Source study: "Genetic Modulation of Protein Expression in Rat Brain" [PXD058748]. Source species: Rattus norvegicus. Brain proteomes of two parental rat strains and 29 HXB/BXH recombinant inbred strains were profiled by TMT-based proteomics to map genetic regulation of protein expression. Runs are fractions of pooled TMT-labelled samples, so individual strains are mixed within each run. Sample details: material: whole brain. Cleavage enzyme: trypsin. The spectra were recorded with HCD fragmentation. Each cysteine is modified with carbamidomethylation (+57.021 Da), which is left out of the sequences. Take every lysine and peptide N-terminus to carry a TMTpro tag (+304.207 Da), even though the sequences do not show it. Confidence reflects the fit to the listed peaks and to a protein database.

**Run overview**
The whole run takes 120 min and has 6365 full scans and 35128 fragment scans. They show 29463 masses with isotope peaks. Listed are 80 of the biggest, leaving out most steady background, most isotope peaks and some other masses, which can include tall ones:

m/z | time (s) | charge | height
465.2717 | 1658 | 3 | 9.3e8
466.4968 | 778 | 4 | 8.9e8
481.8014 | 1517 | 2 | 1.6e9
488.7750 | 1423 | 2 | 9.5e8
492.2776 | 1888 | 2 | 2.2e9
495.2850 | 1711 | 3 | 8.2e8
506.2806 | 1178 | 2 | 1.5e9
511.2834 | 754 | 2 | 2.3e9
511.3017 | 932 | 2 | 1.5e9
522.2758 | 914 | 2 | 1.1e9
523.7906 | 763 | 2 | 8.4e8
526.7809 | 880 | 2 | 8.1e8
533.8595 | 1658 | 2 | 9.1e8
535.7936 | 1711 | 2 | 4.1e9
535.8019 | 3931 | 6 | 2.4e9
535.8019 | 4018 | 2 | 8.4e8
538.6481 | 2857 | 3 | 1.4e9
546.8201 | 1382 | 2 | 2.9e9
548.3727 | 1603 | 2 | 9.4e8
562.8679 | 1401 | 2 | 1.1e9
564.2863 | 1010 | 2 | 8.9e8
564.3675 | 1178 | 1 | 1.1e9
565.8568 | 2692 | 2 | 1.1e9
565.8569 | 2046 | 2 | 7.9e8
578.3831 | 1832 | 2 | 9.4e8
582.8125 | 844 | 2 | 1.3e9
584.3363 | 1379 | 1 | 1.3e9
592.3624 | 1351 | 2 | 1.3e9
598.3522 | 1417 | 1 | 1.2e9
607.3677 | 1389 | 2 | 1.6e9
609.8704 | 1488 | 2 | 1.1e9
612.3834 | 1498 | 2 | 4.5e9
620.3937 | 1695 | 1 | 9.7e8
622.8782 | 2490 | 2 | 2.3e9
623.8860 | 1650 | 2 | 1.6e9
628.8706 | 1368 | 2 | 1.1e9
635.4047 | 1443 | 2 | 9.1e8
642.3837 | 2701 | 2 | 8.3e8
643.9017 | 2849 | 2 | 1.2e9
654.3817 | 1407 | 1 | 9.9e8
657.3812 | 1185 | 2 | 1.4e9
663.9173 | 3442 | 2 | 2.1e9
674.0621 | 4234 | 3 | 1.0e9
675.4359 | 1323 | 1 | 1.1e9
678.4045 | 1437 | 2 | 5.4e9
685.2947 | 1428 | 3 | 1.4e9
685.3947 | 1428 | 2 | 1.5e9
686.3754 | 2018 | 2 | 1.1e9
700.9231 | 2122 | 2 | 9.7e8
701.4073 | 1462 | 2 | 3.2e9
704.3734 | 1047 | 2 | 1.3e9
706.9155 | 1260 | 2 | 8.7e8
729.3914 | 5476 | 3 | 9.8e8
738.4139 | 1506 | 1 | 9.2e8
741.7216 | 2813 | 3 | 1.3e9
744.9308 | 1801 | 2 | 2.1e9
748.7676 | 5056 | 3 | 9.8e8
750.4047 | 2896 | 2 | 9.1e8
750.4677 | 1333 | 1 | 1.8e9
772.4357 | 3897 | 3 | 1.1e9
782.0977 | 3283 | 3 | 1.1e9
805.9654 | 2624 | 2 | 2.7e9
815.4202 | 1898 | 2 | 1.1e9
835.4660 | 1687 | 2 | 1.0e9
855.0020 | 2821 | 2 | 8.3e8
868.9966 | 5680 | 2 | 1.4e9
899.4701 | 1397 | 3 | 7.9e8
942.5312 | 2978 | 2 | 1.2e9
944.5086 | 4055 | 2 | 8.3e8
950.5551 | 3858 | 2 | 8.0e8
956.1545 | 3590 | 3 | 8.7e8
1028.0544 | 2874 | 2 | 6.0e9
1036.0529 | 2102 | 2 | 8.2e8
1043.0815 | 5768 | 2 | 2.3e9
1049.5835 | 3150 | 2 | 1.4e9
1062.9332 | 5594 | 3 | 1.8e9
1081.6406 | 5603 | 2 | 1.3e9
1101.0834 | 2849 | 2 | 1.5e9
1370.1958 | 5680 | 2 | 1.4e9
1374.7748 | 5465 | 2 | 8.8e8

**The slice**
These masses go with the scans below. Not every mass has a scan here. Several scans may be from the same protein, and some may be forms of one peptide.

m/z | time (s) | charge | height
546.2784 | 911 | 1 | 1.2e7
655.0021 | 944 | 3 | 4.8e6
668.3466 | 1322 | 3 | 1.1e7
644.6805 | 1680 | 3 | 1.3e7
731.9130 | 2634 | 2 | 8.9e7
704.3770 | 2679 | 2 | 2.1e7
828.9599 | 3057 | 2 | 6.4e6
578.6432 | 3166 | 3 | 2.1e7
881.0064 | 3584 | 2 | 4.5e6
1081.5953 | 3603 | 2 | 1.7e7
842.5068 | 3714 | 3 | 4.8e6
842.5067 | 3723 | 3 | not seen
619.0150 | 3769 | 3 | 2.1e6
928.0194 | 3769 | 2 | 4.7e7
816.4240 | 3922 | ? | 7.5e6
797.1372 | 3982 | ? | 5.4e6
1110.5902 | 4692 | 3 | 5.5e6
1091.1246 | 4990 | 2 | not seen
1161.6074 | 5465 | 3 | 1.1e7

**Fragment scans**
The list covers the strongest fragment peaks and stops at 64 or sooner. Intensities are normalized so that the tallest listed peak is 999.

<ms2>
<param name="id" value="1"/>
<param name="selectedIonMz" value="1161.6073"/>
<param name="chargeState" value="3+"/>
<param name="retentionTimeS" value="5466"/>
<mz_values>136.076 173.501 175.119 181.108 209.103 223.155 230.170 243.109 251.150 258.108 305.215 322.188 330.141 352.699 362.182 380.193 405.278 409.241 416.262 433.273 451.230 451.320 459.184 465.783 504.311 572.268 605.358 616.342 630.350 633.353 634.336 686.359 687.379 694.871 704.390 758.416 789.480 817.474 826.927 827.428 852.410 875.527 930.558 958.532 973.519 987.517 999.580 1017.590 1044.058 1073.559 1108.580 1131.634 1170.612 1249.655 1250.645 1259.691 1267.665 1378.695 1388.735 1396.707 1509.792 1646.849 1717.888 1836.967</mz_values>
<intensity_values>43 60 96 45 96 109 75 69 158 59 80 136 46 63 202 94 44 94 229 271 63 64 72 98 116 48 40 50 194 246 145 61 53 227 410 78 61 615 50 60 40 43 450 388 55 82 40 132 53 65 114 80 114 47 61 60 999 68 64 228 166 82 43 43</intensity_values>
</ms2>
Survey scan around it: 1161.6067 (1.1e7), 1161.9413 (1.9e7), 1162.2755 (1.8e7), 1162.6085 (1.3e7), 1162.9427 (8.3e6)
Interpreted peaks: 136.076: immonium Y | 175.119: y1 | 181.108: int AH-CO | 209.103: int AH | 223.155: int HL-CO | 243.109: int NQ | 251.150: int HL | 258.108: int QE | 305.215: whole tag | 322.188: int LAH | 330.141: int SNQ | 362.182: int HLE-H2O | 380.193: int HLE | 405.278: a1 | 416.262: y4 | 433.273: b1 | 451.230: int AHLE | 459.184: int SNQE | 504.311: b2 | 605.358: a3 | 616.342: y6 | 633.353: b3 | 634.336: y13 2+ | 687.379: y7 | 704.390: b4 | 758.416: y8 | 789.480: a5 | 817.474: b5 | 930.558: b6 | 958.532: y10 | 987.517: b15 2+ | 999.580: b7-H2O | 1017.590: b7 | 1044.058: b16 2+ | 1073.559: y11 | 1108.580: b17 2+ | 1131.634: b8 | 1170.612: y12 | 1249.655: y13-H2O | 1250.645: y13-NH3 | 1259.691: b9 | 1267.665: y13 | 1378.695: y14-H2O | 1388.735: b10 | 1396.707: y14 | 1509.792: y15 | 1646.849: y16 | 1717.888: y17 | 1836.967: b14
Proposed sequence: QAEAILSNQEYTLAHLEPPDSLAAAEAGIR (0.99)
Source protein: Spectrin beta chain (LOC314251, A6HCB4)

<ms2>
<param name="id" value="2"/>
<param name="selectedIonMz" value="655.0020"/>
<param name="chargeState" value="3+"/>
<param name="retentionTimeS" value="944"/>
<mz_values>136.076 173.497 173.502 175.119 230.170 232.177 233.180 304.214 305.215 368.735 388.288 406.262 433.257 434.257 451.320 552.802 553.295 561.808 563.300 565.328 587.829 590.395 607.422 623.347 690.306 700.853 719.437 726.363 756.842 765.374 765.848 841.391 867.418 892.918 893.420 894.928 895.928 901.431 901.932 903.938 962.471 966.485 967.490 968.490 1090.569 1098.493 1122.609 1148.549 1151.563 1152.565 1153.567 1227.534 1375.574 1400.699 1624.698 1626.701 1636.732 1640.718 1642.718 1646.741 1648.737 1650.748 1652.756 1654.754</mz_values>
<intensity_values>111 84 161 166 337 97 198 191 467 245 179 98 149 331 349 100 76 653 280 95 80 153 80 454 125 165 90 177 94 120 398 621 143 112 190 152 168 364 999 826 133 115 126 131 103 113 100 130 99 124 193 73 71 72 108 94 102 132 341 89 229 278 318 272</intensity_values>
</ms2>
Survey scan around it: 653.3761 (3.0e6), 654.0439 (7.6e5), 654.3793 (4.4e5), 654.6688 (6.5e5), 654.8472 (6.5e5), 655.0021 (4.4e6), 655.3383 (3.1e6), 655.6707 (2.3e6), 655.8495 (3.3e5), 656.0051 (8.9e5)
Interpreted peaks: 136.076: immonium Y | 304.214: y2 2+ | 305.215: whole tag | 368.735: y3 2+ | 406.262: a1 | 433.257: y4 2+ | 434.257: b1 | 451.320: y1 | 552.802: y6-H2O 2+ | 553.295: y6-NH3 2+ | 561.808: y6 2+ | 563.300: b2 | 590.395: y2-NH3 | 607.422: y2 | 700.853: y8 2+ | 719.437: y3-NH3 | 726.363: b3 | 756.842: b9 2+ | 765.374: y9 2+ | 841.391: b4 | 1098.493: b6 | 1122.609: y6 | 1227.534: b7 | 1400.699: y8
Proposed sequence: EEYDQEEERK (0.99)
Source protein: Cilia- and flagella-associated protein 36 (Cfap36, Q4V8E4)

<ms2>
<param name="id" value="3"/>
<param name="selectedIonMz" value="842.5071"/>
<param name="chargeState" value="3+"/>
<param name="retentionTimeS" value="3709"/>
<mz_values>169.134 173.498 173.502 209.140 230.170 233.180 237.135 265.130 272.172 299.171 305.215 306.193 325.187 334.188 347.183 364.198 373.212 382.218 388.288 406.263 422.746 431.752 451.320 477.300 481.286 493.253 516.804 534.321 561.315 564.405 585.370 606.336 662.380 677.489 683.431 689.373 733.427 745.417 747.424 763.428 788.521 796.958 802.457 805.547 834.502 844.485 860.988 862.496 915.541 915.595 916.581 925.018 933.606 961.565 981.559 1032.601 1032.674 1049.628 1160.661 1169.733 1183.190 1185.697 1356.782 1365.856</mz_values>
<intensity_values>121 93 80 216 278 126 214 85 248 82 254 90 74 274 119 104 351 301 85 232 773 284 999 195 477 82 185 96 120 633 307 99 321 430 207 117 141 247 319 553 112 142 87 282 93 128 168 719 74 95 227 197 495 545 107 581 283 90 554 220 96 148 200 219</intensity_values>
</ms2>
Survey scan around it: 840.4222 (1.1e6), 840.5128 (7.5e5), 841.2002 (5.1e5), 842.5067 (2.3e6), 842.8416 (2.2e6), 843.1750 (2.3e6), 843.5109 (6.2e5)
Interpreted peaks: 209.140: int VH-CO | 237.135: int VH | 299.171: int VAQ | 305.215: whole tag | 325.187: int QPV | 334.188: int PVH | 406.263: b1 | 451.320: y1 | 477.300: b2 | 493.253: int HVQQ | 534.321: b3 | 561.315: int PVHVQ | 564.405: y2 | 585.370: y7 2+ | 662.380: b4 | 677.489: y3 | 683.431: y9 2+ | 689.373: int PVHVQQ | 745.417: b5-H2O | 747.424: b12 2+ | 763.428: b5 | 788.521: y4-NH3 | 796.958: b13 2+ | 805.547: y4 | 834.502: a6 | 844.485: b6-H2O | 860.988: b14 2+ | 862.496: b6 | 916.581: y5-NH3 | 925.018: b15 2+ | 933.606: y5 | 961.565: b7 | 981.559: b16 2+ | 1032.601: b8 | 1032.674: y6 | 1160.661: b9 | 1169.733: y7 | 1356.782: b11 | 1365.856: y9
Proposed sequence: TAGQTVVAQPVHVQQLLK (0.99)
Source protein: E1A-binding protein p400 (Ep400, A0A0G2JU09)

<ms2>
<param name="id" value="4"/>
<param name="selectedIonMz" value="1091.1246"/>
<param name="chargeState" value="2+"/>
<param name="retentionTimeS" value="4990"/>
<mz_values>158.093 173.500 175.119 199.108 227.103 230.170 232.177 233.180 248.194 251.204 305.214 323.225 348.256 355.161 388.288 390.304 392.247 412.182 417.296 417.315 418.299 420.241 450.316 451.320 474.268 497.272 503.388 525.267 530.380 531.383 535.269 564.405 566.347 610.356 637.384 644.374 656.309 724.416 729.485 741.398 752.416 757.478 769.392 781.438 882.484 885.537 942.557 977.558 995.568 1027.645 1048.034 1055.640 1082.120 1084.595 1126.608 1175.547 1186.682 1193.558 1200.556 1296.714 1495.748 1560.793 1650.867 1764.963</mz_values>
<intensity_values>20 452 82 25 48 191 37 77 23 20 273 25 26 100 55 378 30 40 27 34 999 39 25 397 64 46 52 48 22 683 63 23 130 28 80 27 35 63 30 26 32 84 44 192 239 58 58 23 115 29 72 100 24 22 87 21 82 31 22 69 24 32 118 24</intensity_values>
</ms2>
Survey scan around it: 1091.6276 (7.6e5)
Interpreted peaks: 199.108: int PE-CO | 227.103: int PE | 305.214: whole tag | 355.161: int PEQ | 390.304: a1 | 412.182: int PEQG | 418.299: b1 | 451.320: y1 | 503.388: a2 | 525.267: int PEQGL | 531.383: b2 | 566.347: y2 | 637.384: y3 | 656.309: int PEQGLM | 724.416: y4 | 729.485: a4 | 757.478: b4 | 781.438: y5 | 882.484: y6 | 885.537: b5 | 942.557: b6 | 977.558: y7-H2O | 995.568: y7 | 1027.645: a7 | 1055.640: b7 | 1082.120: precursor-H2O 2+ | 1126.608: y8 | 1186.682: b8 | 1296.714: y10 | 1650.867: y13
Proposed sequence: ILPEQGLMLTGSADK (0.99)
Source protein: Phospholipase A-2-activating protein (Plaa, P54319)

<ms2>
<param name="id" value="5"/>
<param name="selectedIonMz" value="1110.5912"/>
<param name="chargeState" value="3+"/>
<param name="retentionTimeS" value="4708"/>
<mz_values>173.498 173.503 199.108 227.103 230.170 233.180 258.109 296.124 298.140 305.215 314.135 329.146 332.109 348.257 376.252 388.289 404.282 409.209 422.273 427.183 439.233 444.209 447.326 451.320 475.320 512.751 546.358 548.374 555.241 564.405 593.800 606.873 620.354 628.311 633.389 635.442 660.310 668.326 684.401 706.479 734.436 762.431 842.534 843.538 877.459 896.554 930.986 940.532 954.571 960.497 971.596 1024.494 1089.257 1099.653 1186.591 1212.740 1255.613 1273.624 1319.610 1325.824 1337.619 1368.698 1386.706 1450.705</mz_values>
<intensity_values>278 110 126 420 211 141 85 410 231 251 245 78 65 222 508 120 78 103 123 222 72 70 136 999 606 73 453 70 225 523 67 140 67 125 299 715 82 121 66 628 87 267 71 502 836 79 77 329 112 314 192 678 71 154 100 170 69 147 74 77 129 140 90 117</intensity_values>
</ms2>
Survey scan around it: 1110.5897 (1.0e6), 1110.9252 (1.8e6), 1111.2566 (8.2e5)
Interpreted peaks: 199.108: int PE-CO | 227.103: int PE | 258.109: int EQ | 296.124: int PES-H2O | 298.140: int PEA | 305.215: whole tag | 314.135: int PES | 329.146: int AEQ | 332.109: int SED | 348.257: a1 | 376.252: b1 | 422.273: y5 2+ | 427.183: int PEAE | 447.326: a2 | 451.320: y1 | 475.320: b2 | 546.358: b3 | 555.241: int PEAEQ | 564.405: y2 | 606.873: y8 2+ | 633.389: b4 | 635.442: y3 | 668.326: int PEAEQL | 706.479: y4 | 734.436: a5 | 762.431: b5 | 843.538: y5 | 877.459: b6 | 940.532: y14 2+ | 954.571: y6-NH3 | 960.497: b7-CH4SO | 971.596: y6 | 1024.494: b7 | 1089.257: precursor-CH4SO 3+ | 1099.653: y7 | 1186.591: b9-CH4SO | 1212.740: y8 | 1273.624: b10-CH4SO | 1319.610: b10-H2O | 1325.824: y9 | 1337.619: b10 | 1386.706: b11-CH4SO | 1450.705: b11
Proposed sequence: AVASEDM[Oxidation]PESLPEAEQLLQQHAAIK (0.99)
Source protein: Spectrin beta chain (LOC314251, A6HCB4)

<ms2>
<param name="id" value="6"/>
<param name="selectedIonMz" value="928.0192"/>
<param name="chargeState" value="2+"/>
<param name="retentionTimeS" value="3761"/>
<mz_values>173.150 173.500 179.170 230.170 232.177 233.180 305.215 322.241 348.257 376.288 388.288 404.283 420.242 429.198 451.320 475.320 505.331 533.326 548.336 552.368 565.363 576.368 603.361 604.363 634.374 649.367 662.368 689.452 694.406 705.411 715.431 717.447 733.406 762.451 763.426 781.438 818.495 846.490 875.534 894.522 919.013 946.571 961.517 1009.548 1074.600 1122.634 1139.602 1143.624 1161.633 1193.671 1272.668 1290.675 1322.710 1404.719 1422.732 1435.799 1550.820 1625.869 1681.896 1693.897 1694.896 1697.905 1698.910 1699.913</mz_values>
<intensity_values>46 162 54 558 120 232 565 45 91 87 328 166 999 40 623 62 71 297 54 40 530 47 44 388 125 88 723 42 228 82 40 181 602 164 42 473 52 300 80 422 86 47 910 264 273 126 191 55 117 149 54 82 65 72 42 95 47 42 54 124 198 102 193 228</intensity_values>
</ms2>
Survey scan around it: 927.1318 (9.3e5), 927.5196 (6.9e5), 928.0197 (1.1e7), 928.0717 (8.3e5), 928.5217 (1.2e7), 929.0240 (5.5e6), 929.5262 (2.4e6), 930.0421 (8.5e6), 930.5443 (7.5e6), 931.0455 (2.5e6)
Interpreted peaks: 305.215: whole tag | 420.242: b1 | 429.198: int EALD | 451.320: y1 | 505.331: a2 | 533.326: b2 | 548.336: y2-NH3 | 565.363: y2 | 634.374: a3 | 662.368: b3 | 694.406: y3 | 705.411: a4 | 733.406: b4 | 763.426: y4-H2O | 781.438: y4 | 818.495: a5 | 846.490: b5 | 894.522: y5 | 919.013: precursor-H2O 2+ | 961.517: b6 | 1009.548: y6 | 1074.600: b7 | 1122.634: y7 | 1143.624: b8-H2O | 1161.633: b8 | 1193.671: y8 | 1272.668: b9-H2O | 1290.675: b9 | 1322.710: y9 | 1404.719: b10 | 1435.799: y10
Proposed sequence: DLEALDLSENK (0.99)
Source protein: Tubulin-specific chaperone E (Tbce, Q5FVQ9)

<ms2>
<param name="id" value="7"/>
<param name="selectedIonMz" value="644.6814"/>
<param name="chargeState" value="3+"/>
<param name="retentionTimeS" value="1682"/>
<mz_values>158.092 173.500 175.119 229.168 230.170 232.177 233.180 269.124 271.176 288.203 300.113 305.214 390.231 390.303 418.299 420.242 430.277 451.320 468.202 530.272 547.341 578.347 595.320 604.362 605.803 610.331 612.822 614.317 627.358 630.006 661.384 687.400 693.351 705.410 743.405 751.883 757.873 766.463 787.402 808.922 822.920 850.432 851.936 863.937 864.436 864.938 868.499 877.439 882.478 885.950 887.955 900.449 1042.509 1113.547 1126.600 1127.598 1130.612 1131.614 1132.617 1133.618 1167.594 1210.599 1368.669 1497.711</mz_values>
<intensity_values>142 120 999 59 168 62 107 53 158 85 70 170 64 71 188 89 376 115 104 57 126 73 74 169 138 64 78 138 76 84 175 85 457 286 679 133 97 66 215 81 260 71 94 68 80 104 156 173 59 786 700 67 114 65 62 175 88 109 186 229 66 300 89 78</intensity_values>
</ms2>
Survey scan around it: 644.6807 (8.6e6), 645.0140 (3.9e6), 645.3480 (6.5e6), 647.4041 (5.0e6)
Interpreted peaks: 158.092: y1-NH3 | 175.119: y1 | 271.176: y2-NH3 | 288.203: y2 | 305.214: whole tag | 390.303: a1 | 418.299: b1 | 430.277: y4 | 530.272: y9 2+ | 547.341: b2 | 595.320: b8 2+ | 604.362: b3 | 605.803: y11-NH3 2+ | 614.317: y11 2+ | 687.400: b4-H2O | 693.351: y13 2+ | 705.410: b4 | 743.405: y7 | 751.883: b11 2+ | 757.873: y14 2+ | 787.402: b12 2+ | 822.920: b13 2+ | 882.478: y8-NH3 | 1042.509: y9-NH3 | 1113.547: y10-NH3 | 1210.599: y11-NH3 | 1368.669: y13-NH3 | 1497.711: y14-NH3
Proposed sequence: LEGTPACRPSEAALR (0.99)
Source protein: Potassium voltage-gated channel subfamily KQT member 2 (Kcnq2, O88943)

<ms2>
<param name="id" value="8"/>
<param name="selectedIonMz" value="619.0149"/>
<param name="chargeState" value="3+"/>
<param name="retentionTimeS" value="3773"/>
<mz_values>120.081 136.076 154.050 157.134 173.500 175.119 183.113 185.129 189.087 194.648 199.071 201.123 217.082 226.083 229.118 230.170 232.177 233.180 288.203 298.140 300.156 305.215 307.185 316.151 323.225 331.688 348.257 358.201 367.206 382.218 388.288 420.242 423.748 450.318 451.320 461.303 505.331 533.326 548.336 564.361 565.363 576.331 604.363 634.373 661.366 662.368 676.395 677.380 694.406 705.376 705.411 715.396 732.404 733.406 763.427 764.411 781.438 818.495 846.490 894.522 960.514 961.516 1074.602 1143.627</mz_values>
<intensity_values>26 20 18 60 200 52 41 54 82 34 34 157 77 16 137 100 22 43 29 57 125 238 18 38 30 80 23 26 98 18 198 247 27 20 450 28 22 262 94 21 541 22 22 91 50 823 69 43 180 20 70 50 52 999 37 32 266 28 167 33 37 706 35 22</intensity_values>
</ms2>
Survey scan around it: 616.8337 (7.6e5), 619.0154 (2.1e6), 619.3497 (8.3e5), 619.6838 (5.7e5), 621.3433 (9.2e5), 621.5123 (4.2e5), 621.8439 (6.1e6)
Same neutral mass as scan 6, in a different charge state and at about the same time. Recurring here: that scan's b5, b6, b7, y1, y2, y3, y4 and y5.
Interpreted peaks: 157.134: int AL-CO | 183.113: int LS-H2O | 185.129: int AL | 189.087: int SE-CO | 199.071: int SE-H2O | 201.123: int LS | 217.082: int SE | 229.118: int LD | 298.140: int DLS-H2O | 300.156: int ALD | 305.215: whole tag | 316.151: int DLS | 382.218: y4-H2O 2+ | 420.242: b1 | 451.320: y1 | 505.331: a2 | 533.326: b2 | 548.336: y2-NH3 | 565.363: y2 | 634.373: a3 | 662.368: b3 | 676.395: y3-H2O | 677.380: y3-NH3 | 694.406: y3 | 705.411: a4 | 715.396: b4-H2O | 733.406: b4 | 763.427: y4-H2O | 764.411: y4-NH3 | 781.438: y4 | 818.495: a5 | 846.490: b5 | 894.522: y5 | 961.516: b6 | 1074.602: b7 | 1143.627: b8-H2O
Proposed sequence: DLEALDLSENK (0.99)
Source protein: Tubulin-specific chaperone E (Tbce, Q5FVQ9)

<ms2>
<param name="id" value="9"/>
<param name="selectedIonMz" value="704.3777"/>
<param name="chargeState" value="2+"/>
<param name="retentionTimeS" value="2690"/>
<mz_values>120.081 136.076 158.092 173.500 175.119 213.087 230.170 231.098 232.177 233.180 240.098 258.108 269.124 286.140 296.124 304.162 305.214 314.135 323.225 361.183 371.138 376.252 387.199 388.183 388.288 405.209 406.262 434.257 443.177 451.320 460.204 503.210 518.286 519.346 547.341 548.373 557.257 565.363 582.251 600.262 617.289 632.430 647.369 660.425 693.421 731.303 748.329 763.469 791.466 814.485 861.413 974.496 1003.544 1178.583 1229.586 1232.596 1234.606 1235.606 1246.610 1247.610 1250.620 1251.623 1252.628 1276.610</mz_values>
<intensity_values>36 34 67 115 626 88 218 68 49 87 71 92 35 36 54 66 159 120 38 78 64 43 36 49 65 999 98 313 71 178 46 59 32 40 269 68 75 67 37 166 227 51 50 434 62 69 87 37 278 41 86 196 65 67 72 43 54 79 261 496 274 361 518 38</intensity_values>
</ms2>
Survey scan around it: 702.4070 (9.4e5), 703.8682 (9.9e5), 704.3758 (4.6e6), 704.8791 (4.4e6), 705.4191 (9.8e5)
Interpreted peaks: 158.092: y1-NH3 | 175.119: y1 | 213.087: int PD | 231.098: int TE | 296.124: int PDT-H2O | 304.162: y2 | 305.214: whole tag | 314.135: int PDT | 387.199: y3-H2O | 388.183: y3-NH3 | 405.209: y3 | 406.262: a1 | 434.257: b1 | 443.177: int PDTE | 503.210: y4-NH3 | 519.346: a2 | 547.341: b2 | 600.262: y5-NH3 | 617.289: y5 | 632.430: a3 | 660.425: b3 | 731.303: y6-NH3 | 748.329: y6 | 763.469: a4 | 791.466: b4 | 861.413: y7 | 974.496: y8 | 1003.544: b6
Proposed sequence: ELLMPDTER (0.99)
Source protein: Importin 4 (Predicted), isoform CRA_b (Ipo4, A6KH24)

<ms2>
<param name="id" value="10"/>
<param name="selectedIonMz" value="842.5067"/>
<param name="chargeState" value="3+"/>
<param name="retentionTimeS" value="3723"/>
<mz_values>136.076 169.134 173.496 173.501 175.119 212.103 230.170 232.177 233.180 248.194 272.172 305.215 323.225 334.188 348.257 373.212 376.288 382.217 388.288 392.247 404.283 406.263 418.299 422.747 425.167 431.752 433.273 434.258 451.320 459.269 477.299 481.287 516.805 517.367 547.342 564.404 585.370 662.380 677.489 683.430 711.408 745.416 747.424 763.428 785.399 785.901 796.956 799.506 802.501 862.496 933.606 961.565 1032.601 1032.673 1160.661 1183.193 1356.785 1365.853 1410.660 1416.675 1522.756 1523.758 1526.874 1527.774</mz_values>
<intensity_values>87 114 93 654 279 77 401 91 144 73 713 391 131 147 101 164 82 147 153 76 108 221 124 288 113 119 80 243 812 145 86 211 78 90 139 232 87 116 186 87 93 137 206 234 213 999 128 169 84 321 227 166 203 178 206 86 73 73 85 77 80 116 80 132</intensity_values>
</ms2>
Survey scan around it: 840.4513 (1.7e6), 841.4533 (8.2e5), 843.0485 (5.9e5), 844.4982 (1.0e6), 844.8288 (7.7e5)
The same precursor as scan 3 and at about the same time. The peaks in common include that scan's y1, y2, y3, y5, y6, y7 2+, y9 and y9 2+.
Interpreted peaks: 305.215: whole tag | 334.188: int PVH | 406.263: b1 | 451.320: y1 | 477.299: b2 | 564.404: y2 | 585.370: y7 2+ | 662.380: b4 | 677.489: y3 | 683.430: y9 2+ | 745.416: b5-H2O | 747.424: b12 2+ | 763.428: b5 | 796.956: b13 2+ | 862.496: b6 | 933.606: y5 | 961.565: b7 | 1032.601: b8 | 1032.673: y6 | 1160.661: b9 | 1356.785: b11 | 1365.853: y9
Proposed sequence: TAGQTVVAQPVHVQQLLK (0.99)
Source protein: E1A-binding protein p400 (Ep400, A0A0G2JU09)

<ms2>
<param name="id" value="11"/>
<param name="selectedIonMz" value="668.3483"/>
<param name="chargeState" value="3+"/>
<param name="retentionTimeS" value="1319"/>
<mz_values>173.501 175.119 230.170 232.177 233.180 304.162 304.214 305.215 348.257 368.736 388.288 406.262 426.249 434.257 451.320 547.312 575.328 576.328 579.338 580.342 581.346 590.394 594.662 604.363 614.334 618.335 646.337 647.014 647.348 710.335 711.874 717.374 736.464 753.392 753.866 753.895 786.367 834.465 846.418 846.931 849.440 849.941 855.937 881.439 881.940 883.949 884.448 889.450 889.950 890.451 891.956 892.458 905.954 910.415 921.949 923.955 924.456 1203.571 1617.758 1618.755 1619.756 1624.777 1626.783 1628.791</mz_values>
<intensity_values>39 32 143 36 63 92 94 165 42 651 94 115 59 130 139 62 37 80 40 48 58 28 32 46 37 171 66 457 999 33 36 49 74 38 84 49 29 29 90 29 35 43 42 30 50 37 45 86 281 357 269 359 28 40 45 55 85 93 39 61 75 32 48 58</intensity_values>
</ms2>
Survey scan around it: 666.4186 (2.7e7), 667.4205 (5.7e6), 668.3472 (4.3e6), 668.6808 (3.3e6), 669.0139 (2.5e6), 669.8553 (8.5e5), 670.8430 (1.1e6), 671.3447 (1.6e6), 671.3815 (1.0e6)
Interpreted peaks: 304.214: y2 2+ | 305.215: whole tag | 368.736: y3 2+ | 406.262: a1 | 426.249: y4 2+ | 434.257: b1 | 451.320: y1 | 547.312: y6 2+ | 590.394: y2-NH3 | 646.337: b3-CH4SO | 647.014: precursor-CH4SO 3+ | 647.348: y8 2+ | 710.335: b3 | 711.874: y9 2+ | 717.374: b4-CH4SO | 736.464: y3 | 834.465: y4-NH3 | 846.418: b5-CH4SO | 910.415: b5 | 1203.571: b8-CH4SO
Proposed sequence: EM[Oxidation]EAELEDERK (0.99)
Source protein: Myosin-9 (Myh9, Q62812)

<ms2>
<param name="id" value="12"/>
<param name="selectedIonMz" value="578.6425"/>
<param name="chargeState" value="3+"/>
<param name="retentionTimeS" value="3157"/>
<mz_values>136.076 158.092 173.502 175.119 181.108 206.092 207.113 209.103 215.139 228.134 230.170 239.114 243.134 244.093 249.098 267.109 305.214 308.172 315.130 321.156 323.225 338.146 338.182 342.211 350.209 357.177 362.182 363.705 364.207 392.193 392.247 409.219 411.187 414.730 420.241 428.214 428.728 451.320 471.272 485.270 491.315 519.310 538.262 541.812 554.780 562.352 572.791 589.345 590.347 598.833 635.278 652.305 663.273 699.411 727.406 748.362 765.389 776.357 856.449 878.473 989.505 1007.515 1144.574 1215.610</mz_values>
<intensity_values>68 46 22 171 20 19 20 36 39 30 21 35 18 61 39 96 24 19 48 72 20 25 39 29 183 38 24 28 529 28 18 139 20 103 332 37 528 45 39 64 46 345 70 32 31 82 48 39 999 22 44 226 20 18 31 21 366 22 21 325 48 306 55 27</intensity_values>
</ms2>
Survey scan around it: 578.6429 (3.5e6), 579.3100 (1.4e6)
Interpreted peaks: 136.076: immonium Y | 158.092: y1-NH3 | 175.119: y1 | 181.108: int AH-CO | 209.103: int AH | 215.139: int EI-CO | 228.134: int LN | 239.114: int HE-CO | 243.134: int EI | 244.093: int NE | 249.098: int HE-H2O | 267.109: int HE | 305.214: whole tag | 308.172: int VAH | 315.130: int NEA | 321.156: y2-NH3 | 338.146: int AHE | 338.182: y2 | 357.177: int LNE | 364.207: b4 2+ | 392.193: y3-NH3 | 392.247: a1 | 409.219: y3 | 420.241: b1 | 428.214: int LNEA | 428.728: b5 2+ | 485.270: b6 2+ | 491.315: a2 | 519.310: b2 | 538.262: y4 | 541.812: b7 2+ | 562.352: a3 | 572.791: y9 2+ | 590.347: b3 | 598.833: b8 2+ | 635.278: y5-NH3 | 652.305: y5 | 699.411: a4 | 727.406: b4 | 748.362: y6-NH3 | 765.389: y6 | 856.449: b5 | 878.473: y7 | 989.505: y8-H2O | 1007.515: y8 | 1144.574: y9 | 1215.610: y10
Proposed sequence: DVAHEILNEAYR (0.99)
Source protein: Pituitary adenylate cyclase-activating polypeptide (Adcyap1, P13589)

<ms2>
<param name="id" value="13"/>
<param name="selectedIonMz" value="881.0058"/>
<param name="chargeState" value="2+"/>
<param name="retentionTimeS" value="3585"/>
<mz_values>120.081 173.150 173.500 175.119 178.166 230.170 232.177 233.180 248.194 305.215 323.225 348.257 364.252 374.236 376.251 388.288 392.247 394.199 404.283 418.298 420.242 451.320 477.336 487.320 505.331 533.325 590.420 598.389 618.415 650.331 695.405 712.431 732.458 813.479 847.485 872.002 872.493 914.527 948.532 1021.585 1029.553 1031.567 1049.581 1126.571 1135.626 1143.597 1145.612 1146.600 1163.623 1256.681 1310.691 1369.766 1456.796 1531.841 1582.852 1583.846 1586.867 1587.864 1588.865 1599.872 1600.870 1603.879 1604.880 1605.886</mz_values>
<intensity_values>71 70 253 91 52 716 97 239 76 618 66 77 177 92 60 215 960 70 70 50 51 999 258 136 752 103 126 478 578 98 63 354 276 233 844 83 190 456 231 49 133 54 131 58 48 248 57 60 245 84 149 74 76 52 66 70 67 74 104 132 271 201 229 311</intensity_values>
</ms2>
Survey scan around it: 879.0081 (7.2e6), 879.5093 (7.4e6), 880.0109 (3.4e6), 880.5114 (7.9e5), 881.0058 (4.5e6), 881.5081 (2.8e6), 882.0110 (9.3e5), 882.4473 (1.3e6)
Interpreted peaks: 120.081: immonium F | 305.215: whole tag | 364.252: a1 | 392.247: b1 | 451.320: y1 | 477.336: a2 | 487.320: b2-H2O | 505.331: b2 | 590.420: a3 | 598.389: y2 | 618.415: b3 | 695.405: y3-NH3 | 712.431: y3 | 732.458: b4 | 813.479: y4 | 847.485: b5 | 872.002: precursor-H2O 2+ | 872.493: precursor-NH3 2+ | 914.527: y5 | 948.532: b6 | 1021.585: a7 | 1029.553: y6 | 1031.567: b7-H2O | 1049.581: b7 | 1126.571: y7-NH3 | 1135.626: a8 | 1143.597: y7 | 1145.612: b8-H2O | 1146.600: b8-NH3 | 1163.623: b8 | 1256.681: y8 | 1310.691: b9 | 1369.766: y9
Proposed sequence: SLLNDTTNFK (0.99)
Source protein: DCN1-like protein (Dcun1d4, A0A8I6A381)

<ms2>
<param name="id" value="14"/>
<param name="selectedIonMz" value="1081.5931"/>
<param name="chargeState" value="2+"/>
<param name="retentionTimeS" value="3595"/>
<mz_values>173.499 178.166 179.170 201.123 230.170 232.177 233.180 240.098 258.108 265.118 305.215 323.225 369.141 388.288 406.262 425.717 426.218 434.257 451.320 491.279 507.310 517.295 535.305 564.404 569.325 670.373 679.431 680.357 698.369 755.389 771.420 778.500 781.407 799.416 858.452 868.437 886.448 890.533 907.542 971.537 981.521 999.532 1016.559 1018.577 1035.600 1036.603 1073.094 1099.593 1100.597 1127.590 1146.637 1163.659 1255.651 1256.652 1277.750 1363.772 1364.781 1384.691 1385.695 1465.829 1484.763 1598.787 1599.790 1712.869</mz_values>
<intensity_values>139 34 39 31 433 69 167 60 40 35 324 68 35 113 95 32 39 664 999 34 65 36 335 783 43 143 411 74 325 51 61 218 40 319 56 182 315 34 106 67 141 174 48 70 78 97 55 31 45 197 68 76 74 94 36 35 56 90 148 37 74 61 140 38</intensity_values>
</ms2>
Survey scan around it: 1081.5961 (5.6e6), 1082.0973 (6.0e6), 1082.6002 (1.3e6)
Interpreted peaks: 201.123: int SL | 240.098: int QE-H2O | 258.108: int QE | 265.118: int TY | 305.215: whole tag | 406.262: a1 | 434.257: b1 | 451.320: y1 | 507.310: a2 | 517.295: b2-H2O | 535.305: b2 | 564.404: y2 | 670.373: a3 | 679.431: y3 | 680.357: b3-H2O | 698.369: b3 | 771.420: a4 | 778.500: y4 | 781.407: b4-H2O | 799.416: b4 | 858.452: a5 | 868.437: b5-H2O | 886.448: b5 | 907.542: y5 | 971.537: a6 | 981.521: b6-H2O | 999.532: b6 | 1018.577: y6-NH3 | 1035.600: y6 | 1036.603: y6 13C | 1099.593: a7 | 1127.590: b7 | 1146.637: y7-NH3 | 1163.659: y7 | 1255.651: b8 | 1256.652: b8 13C | 1363.772: y9 | 1364.781: y9 13C | 1384.691: b9 | 1385.695: b9 13C | 1598.787: b11
Proposed sequence: ETYTSLQQEVDIK (0.99)
Source protein: Kinesin-like protein (Kif3b, A0ABK0LAF7)

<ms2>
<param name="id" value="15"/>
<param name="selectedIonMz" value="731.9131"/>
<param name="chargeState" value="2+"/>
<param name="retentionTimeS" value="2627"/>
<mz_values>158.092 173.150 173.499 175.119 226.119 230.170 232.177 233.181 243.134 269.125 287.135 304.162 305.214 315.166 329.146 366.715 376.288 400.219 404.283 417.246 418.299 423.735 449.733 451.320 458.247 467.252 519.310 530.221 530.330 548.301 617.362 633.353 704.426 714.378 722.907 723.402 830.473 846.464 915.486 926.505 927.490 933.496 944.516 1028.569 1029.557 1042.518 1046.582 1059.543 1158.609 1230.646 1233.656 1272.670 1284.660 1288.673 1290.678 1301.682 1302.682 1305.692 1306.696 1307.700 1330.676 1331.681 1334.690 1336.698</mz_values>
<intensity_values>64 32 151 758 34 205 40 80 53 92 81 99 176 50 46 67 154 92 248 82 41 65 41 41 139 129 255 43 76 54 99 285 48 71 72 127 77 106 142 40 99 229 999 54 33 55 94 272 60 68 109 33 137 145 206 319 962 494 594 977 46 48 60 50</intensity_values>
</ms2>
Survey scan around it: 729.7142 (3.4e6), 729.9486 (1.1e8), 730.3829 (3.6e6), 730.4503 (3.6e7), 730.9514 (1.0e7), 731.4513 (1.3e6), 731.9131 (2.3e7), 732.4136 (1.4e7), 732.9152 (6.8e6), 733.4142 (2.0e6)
Interpreted peaks: 158.092: y1-NH3 | 175.119: y1 | 243.134: int IE | 287.135: y2-NH3 | 304.162: y2 | 305.214: whole tag | 315.166: int NSI | 329.146: int DNV | 376.288: a1 | 400.219: y3-NH3 | 404.283: b1 | 417.246: y3 | 519.310: b2 | 530.330: y4 | 617.362: y5 | 633.353: b3 | 714.378: y6-NH3 | 722.907: precursor-H2O 2+ | 723.402: precursor-NH3 2+ | 830.473: y7 | 846.464: b5 | 915.486: b6-H2O | 926.505: y8-H2O | 927.490: y8-NH3 | 933.496: b6 | 944.516: y8 | 1028.569: b7-H2O | 1029.557: b7-NH3 | 1042.518: y9-NH3 | 1046.582: b7 | 1059.543: y9
Proposed sequence: VDNVNSIIER (0.99)
Source protein: Spectrin beta chain (LOC314251, A6HCB4)

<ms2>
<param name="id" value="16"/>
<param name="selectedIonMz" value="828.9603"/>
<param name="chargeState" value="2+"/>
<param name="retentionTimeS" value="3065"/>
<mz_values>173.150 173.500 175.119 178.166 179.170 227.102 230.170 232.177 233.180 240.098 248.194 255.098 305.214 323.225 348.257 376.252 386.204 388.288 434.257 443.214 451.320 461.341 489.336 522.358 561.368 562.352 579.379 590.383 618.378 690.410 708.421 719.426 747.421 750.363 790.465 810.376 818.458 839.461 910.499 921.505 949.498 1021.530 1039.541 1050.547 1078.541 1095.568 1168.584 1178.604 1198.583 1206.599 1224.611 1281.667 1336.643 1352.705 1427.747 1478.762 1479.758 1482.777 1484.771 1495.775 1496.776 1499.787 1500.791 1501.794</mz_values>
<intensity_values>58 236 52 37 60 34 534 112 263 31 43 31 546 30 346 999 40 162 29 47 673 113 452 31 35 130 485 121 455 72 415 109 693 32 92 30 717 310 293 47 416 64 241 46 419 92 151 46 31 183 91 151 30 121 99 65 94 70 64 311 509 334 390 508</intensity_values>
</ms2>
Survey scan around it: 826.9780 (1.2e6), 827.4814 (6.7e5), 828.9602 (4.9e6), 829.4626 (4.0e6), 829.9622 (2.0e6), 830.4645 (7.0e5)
Interpreted peaks: 305.214: whole tag | 348.257: a1 | 376.252: b1 | 443.214: int LEEA | 451.320: y1 | 461.341: a2 | 489.336: b2 | 561.368: y2-H2O | 562.352: y2-NH3 | 579.379: y2 | 590.383: a3 | 618.378: b3 | 690.410: y3-H2O | 708.421: y3 | 719.426: a4 | 747.421: b4 | 790.465: a5 | 818.458: b5 | 839.461: y4 | 910.499: y5 | 921.505: a6 | 949.498: b6 | 1021.530: y6-H2O | 1039.541: y6 | 1050.547: a7 | 1078.541: b7 | 1168.584: y7 | 1178.604: a8 | 1206.599: b8 | 1281.667: y8
Proposed sequence: ALEEAMEQK (0.99)
Source protein: Myosin-9 (Myh9, Q62812)

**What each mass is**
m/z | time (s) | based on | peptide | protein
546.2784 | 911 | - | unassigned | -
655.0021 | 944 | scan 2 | EEYDQEEERK | Cfap36
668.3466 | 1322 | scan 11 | EM[Oxidation]EAELEDERK | Myh9
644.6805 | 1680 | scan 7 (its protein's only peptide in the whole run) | LEGTPACRPSEAALR | Kcnq2 (rests on one peptide)
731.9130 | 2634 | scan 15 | VDNVNSIIER | Spectrin beta chain (A6HCB4)
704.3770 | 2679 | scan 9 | ELLMPDTER | Ipo4
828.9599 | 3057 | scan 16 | ALEEAMEQK | Myh9
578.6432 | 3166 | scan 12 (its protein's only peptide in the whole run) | DVAHEILNEAYR | Adcyap1 (rests on one peptide)
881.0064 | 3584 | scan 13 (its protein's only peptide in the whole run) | SLLNDTTNFK | Dcun1d4 (rests on one peptide)
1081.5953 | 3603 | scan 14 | ETYTSLQQEVDIK | Kif3b
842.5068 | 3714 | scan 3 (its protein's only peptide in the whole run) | TAGQTVVAQPVHVQQLLK | Ep400 (rests on one peptide)
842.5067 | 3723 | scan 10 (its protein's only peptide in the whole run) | TAGQTVVAQPVHVQQLLK | Ep400 (rests on one peptide)
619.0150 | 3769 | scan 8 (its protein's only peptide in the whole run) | DLEALDLSENK | Tbce (rests on one peptide)
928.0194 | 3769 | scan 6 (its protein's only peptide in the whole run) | DLEALDLSENK | Tbce (rests on one peptide)
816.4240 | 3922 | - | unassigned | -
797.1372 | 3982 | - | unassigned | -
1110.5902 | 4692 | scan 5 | AVASEDM[Oxidation]PESLPEAEQLLQQHAAIK | Spectrin beta chain (A6HCB4)
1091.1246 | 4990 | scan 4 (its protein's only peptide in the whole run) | ILPEQGLMLTGSADK | Plaa (rests on one peptide)
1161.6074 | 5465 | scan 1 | QAEAILSNQEYTLAHLEPPDSLAAAEAGIR | Spectrin beta chain (A6HCB4)

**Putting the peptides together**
- Scans 1, 5 and 15: 3 peptides of Spectrin beta chain (LOC314251, A6HCB4). These scans cover residues 1083-1107, 1179-1208 and 1757-1766 of its 2347 residues.
- Scans 11 and 16: 2 peptides of Myosin-9 (Myh9, Q62812). These scans cover residues 1485-1493 and 1594-1604 of its 1961 residues.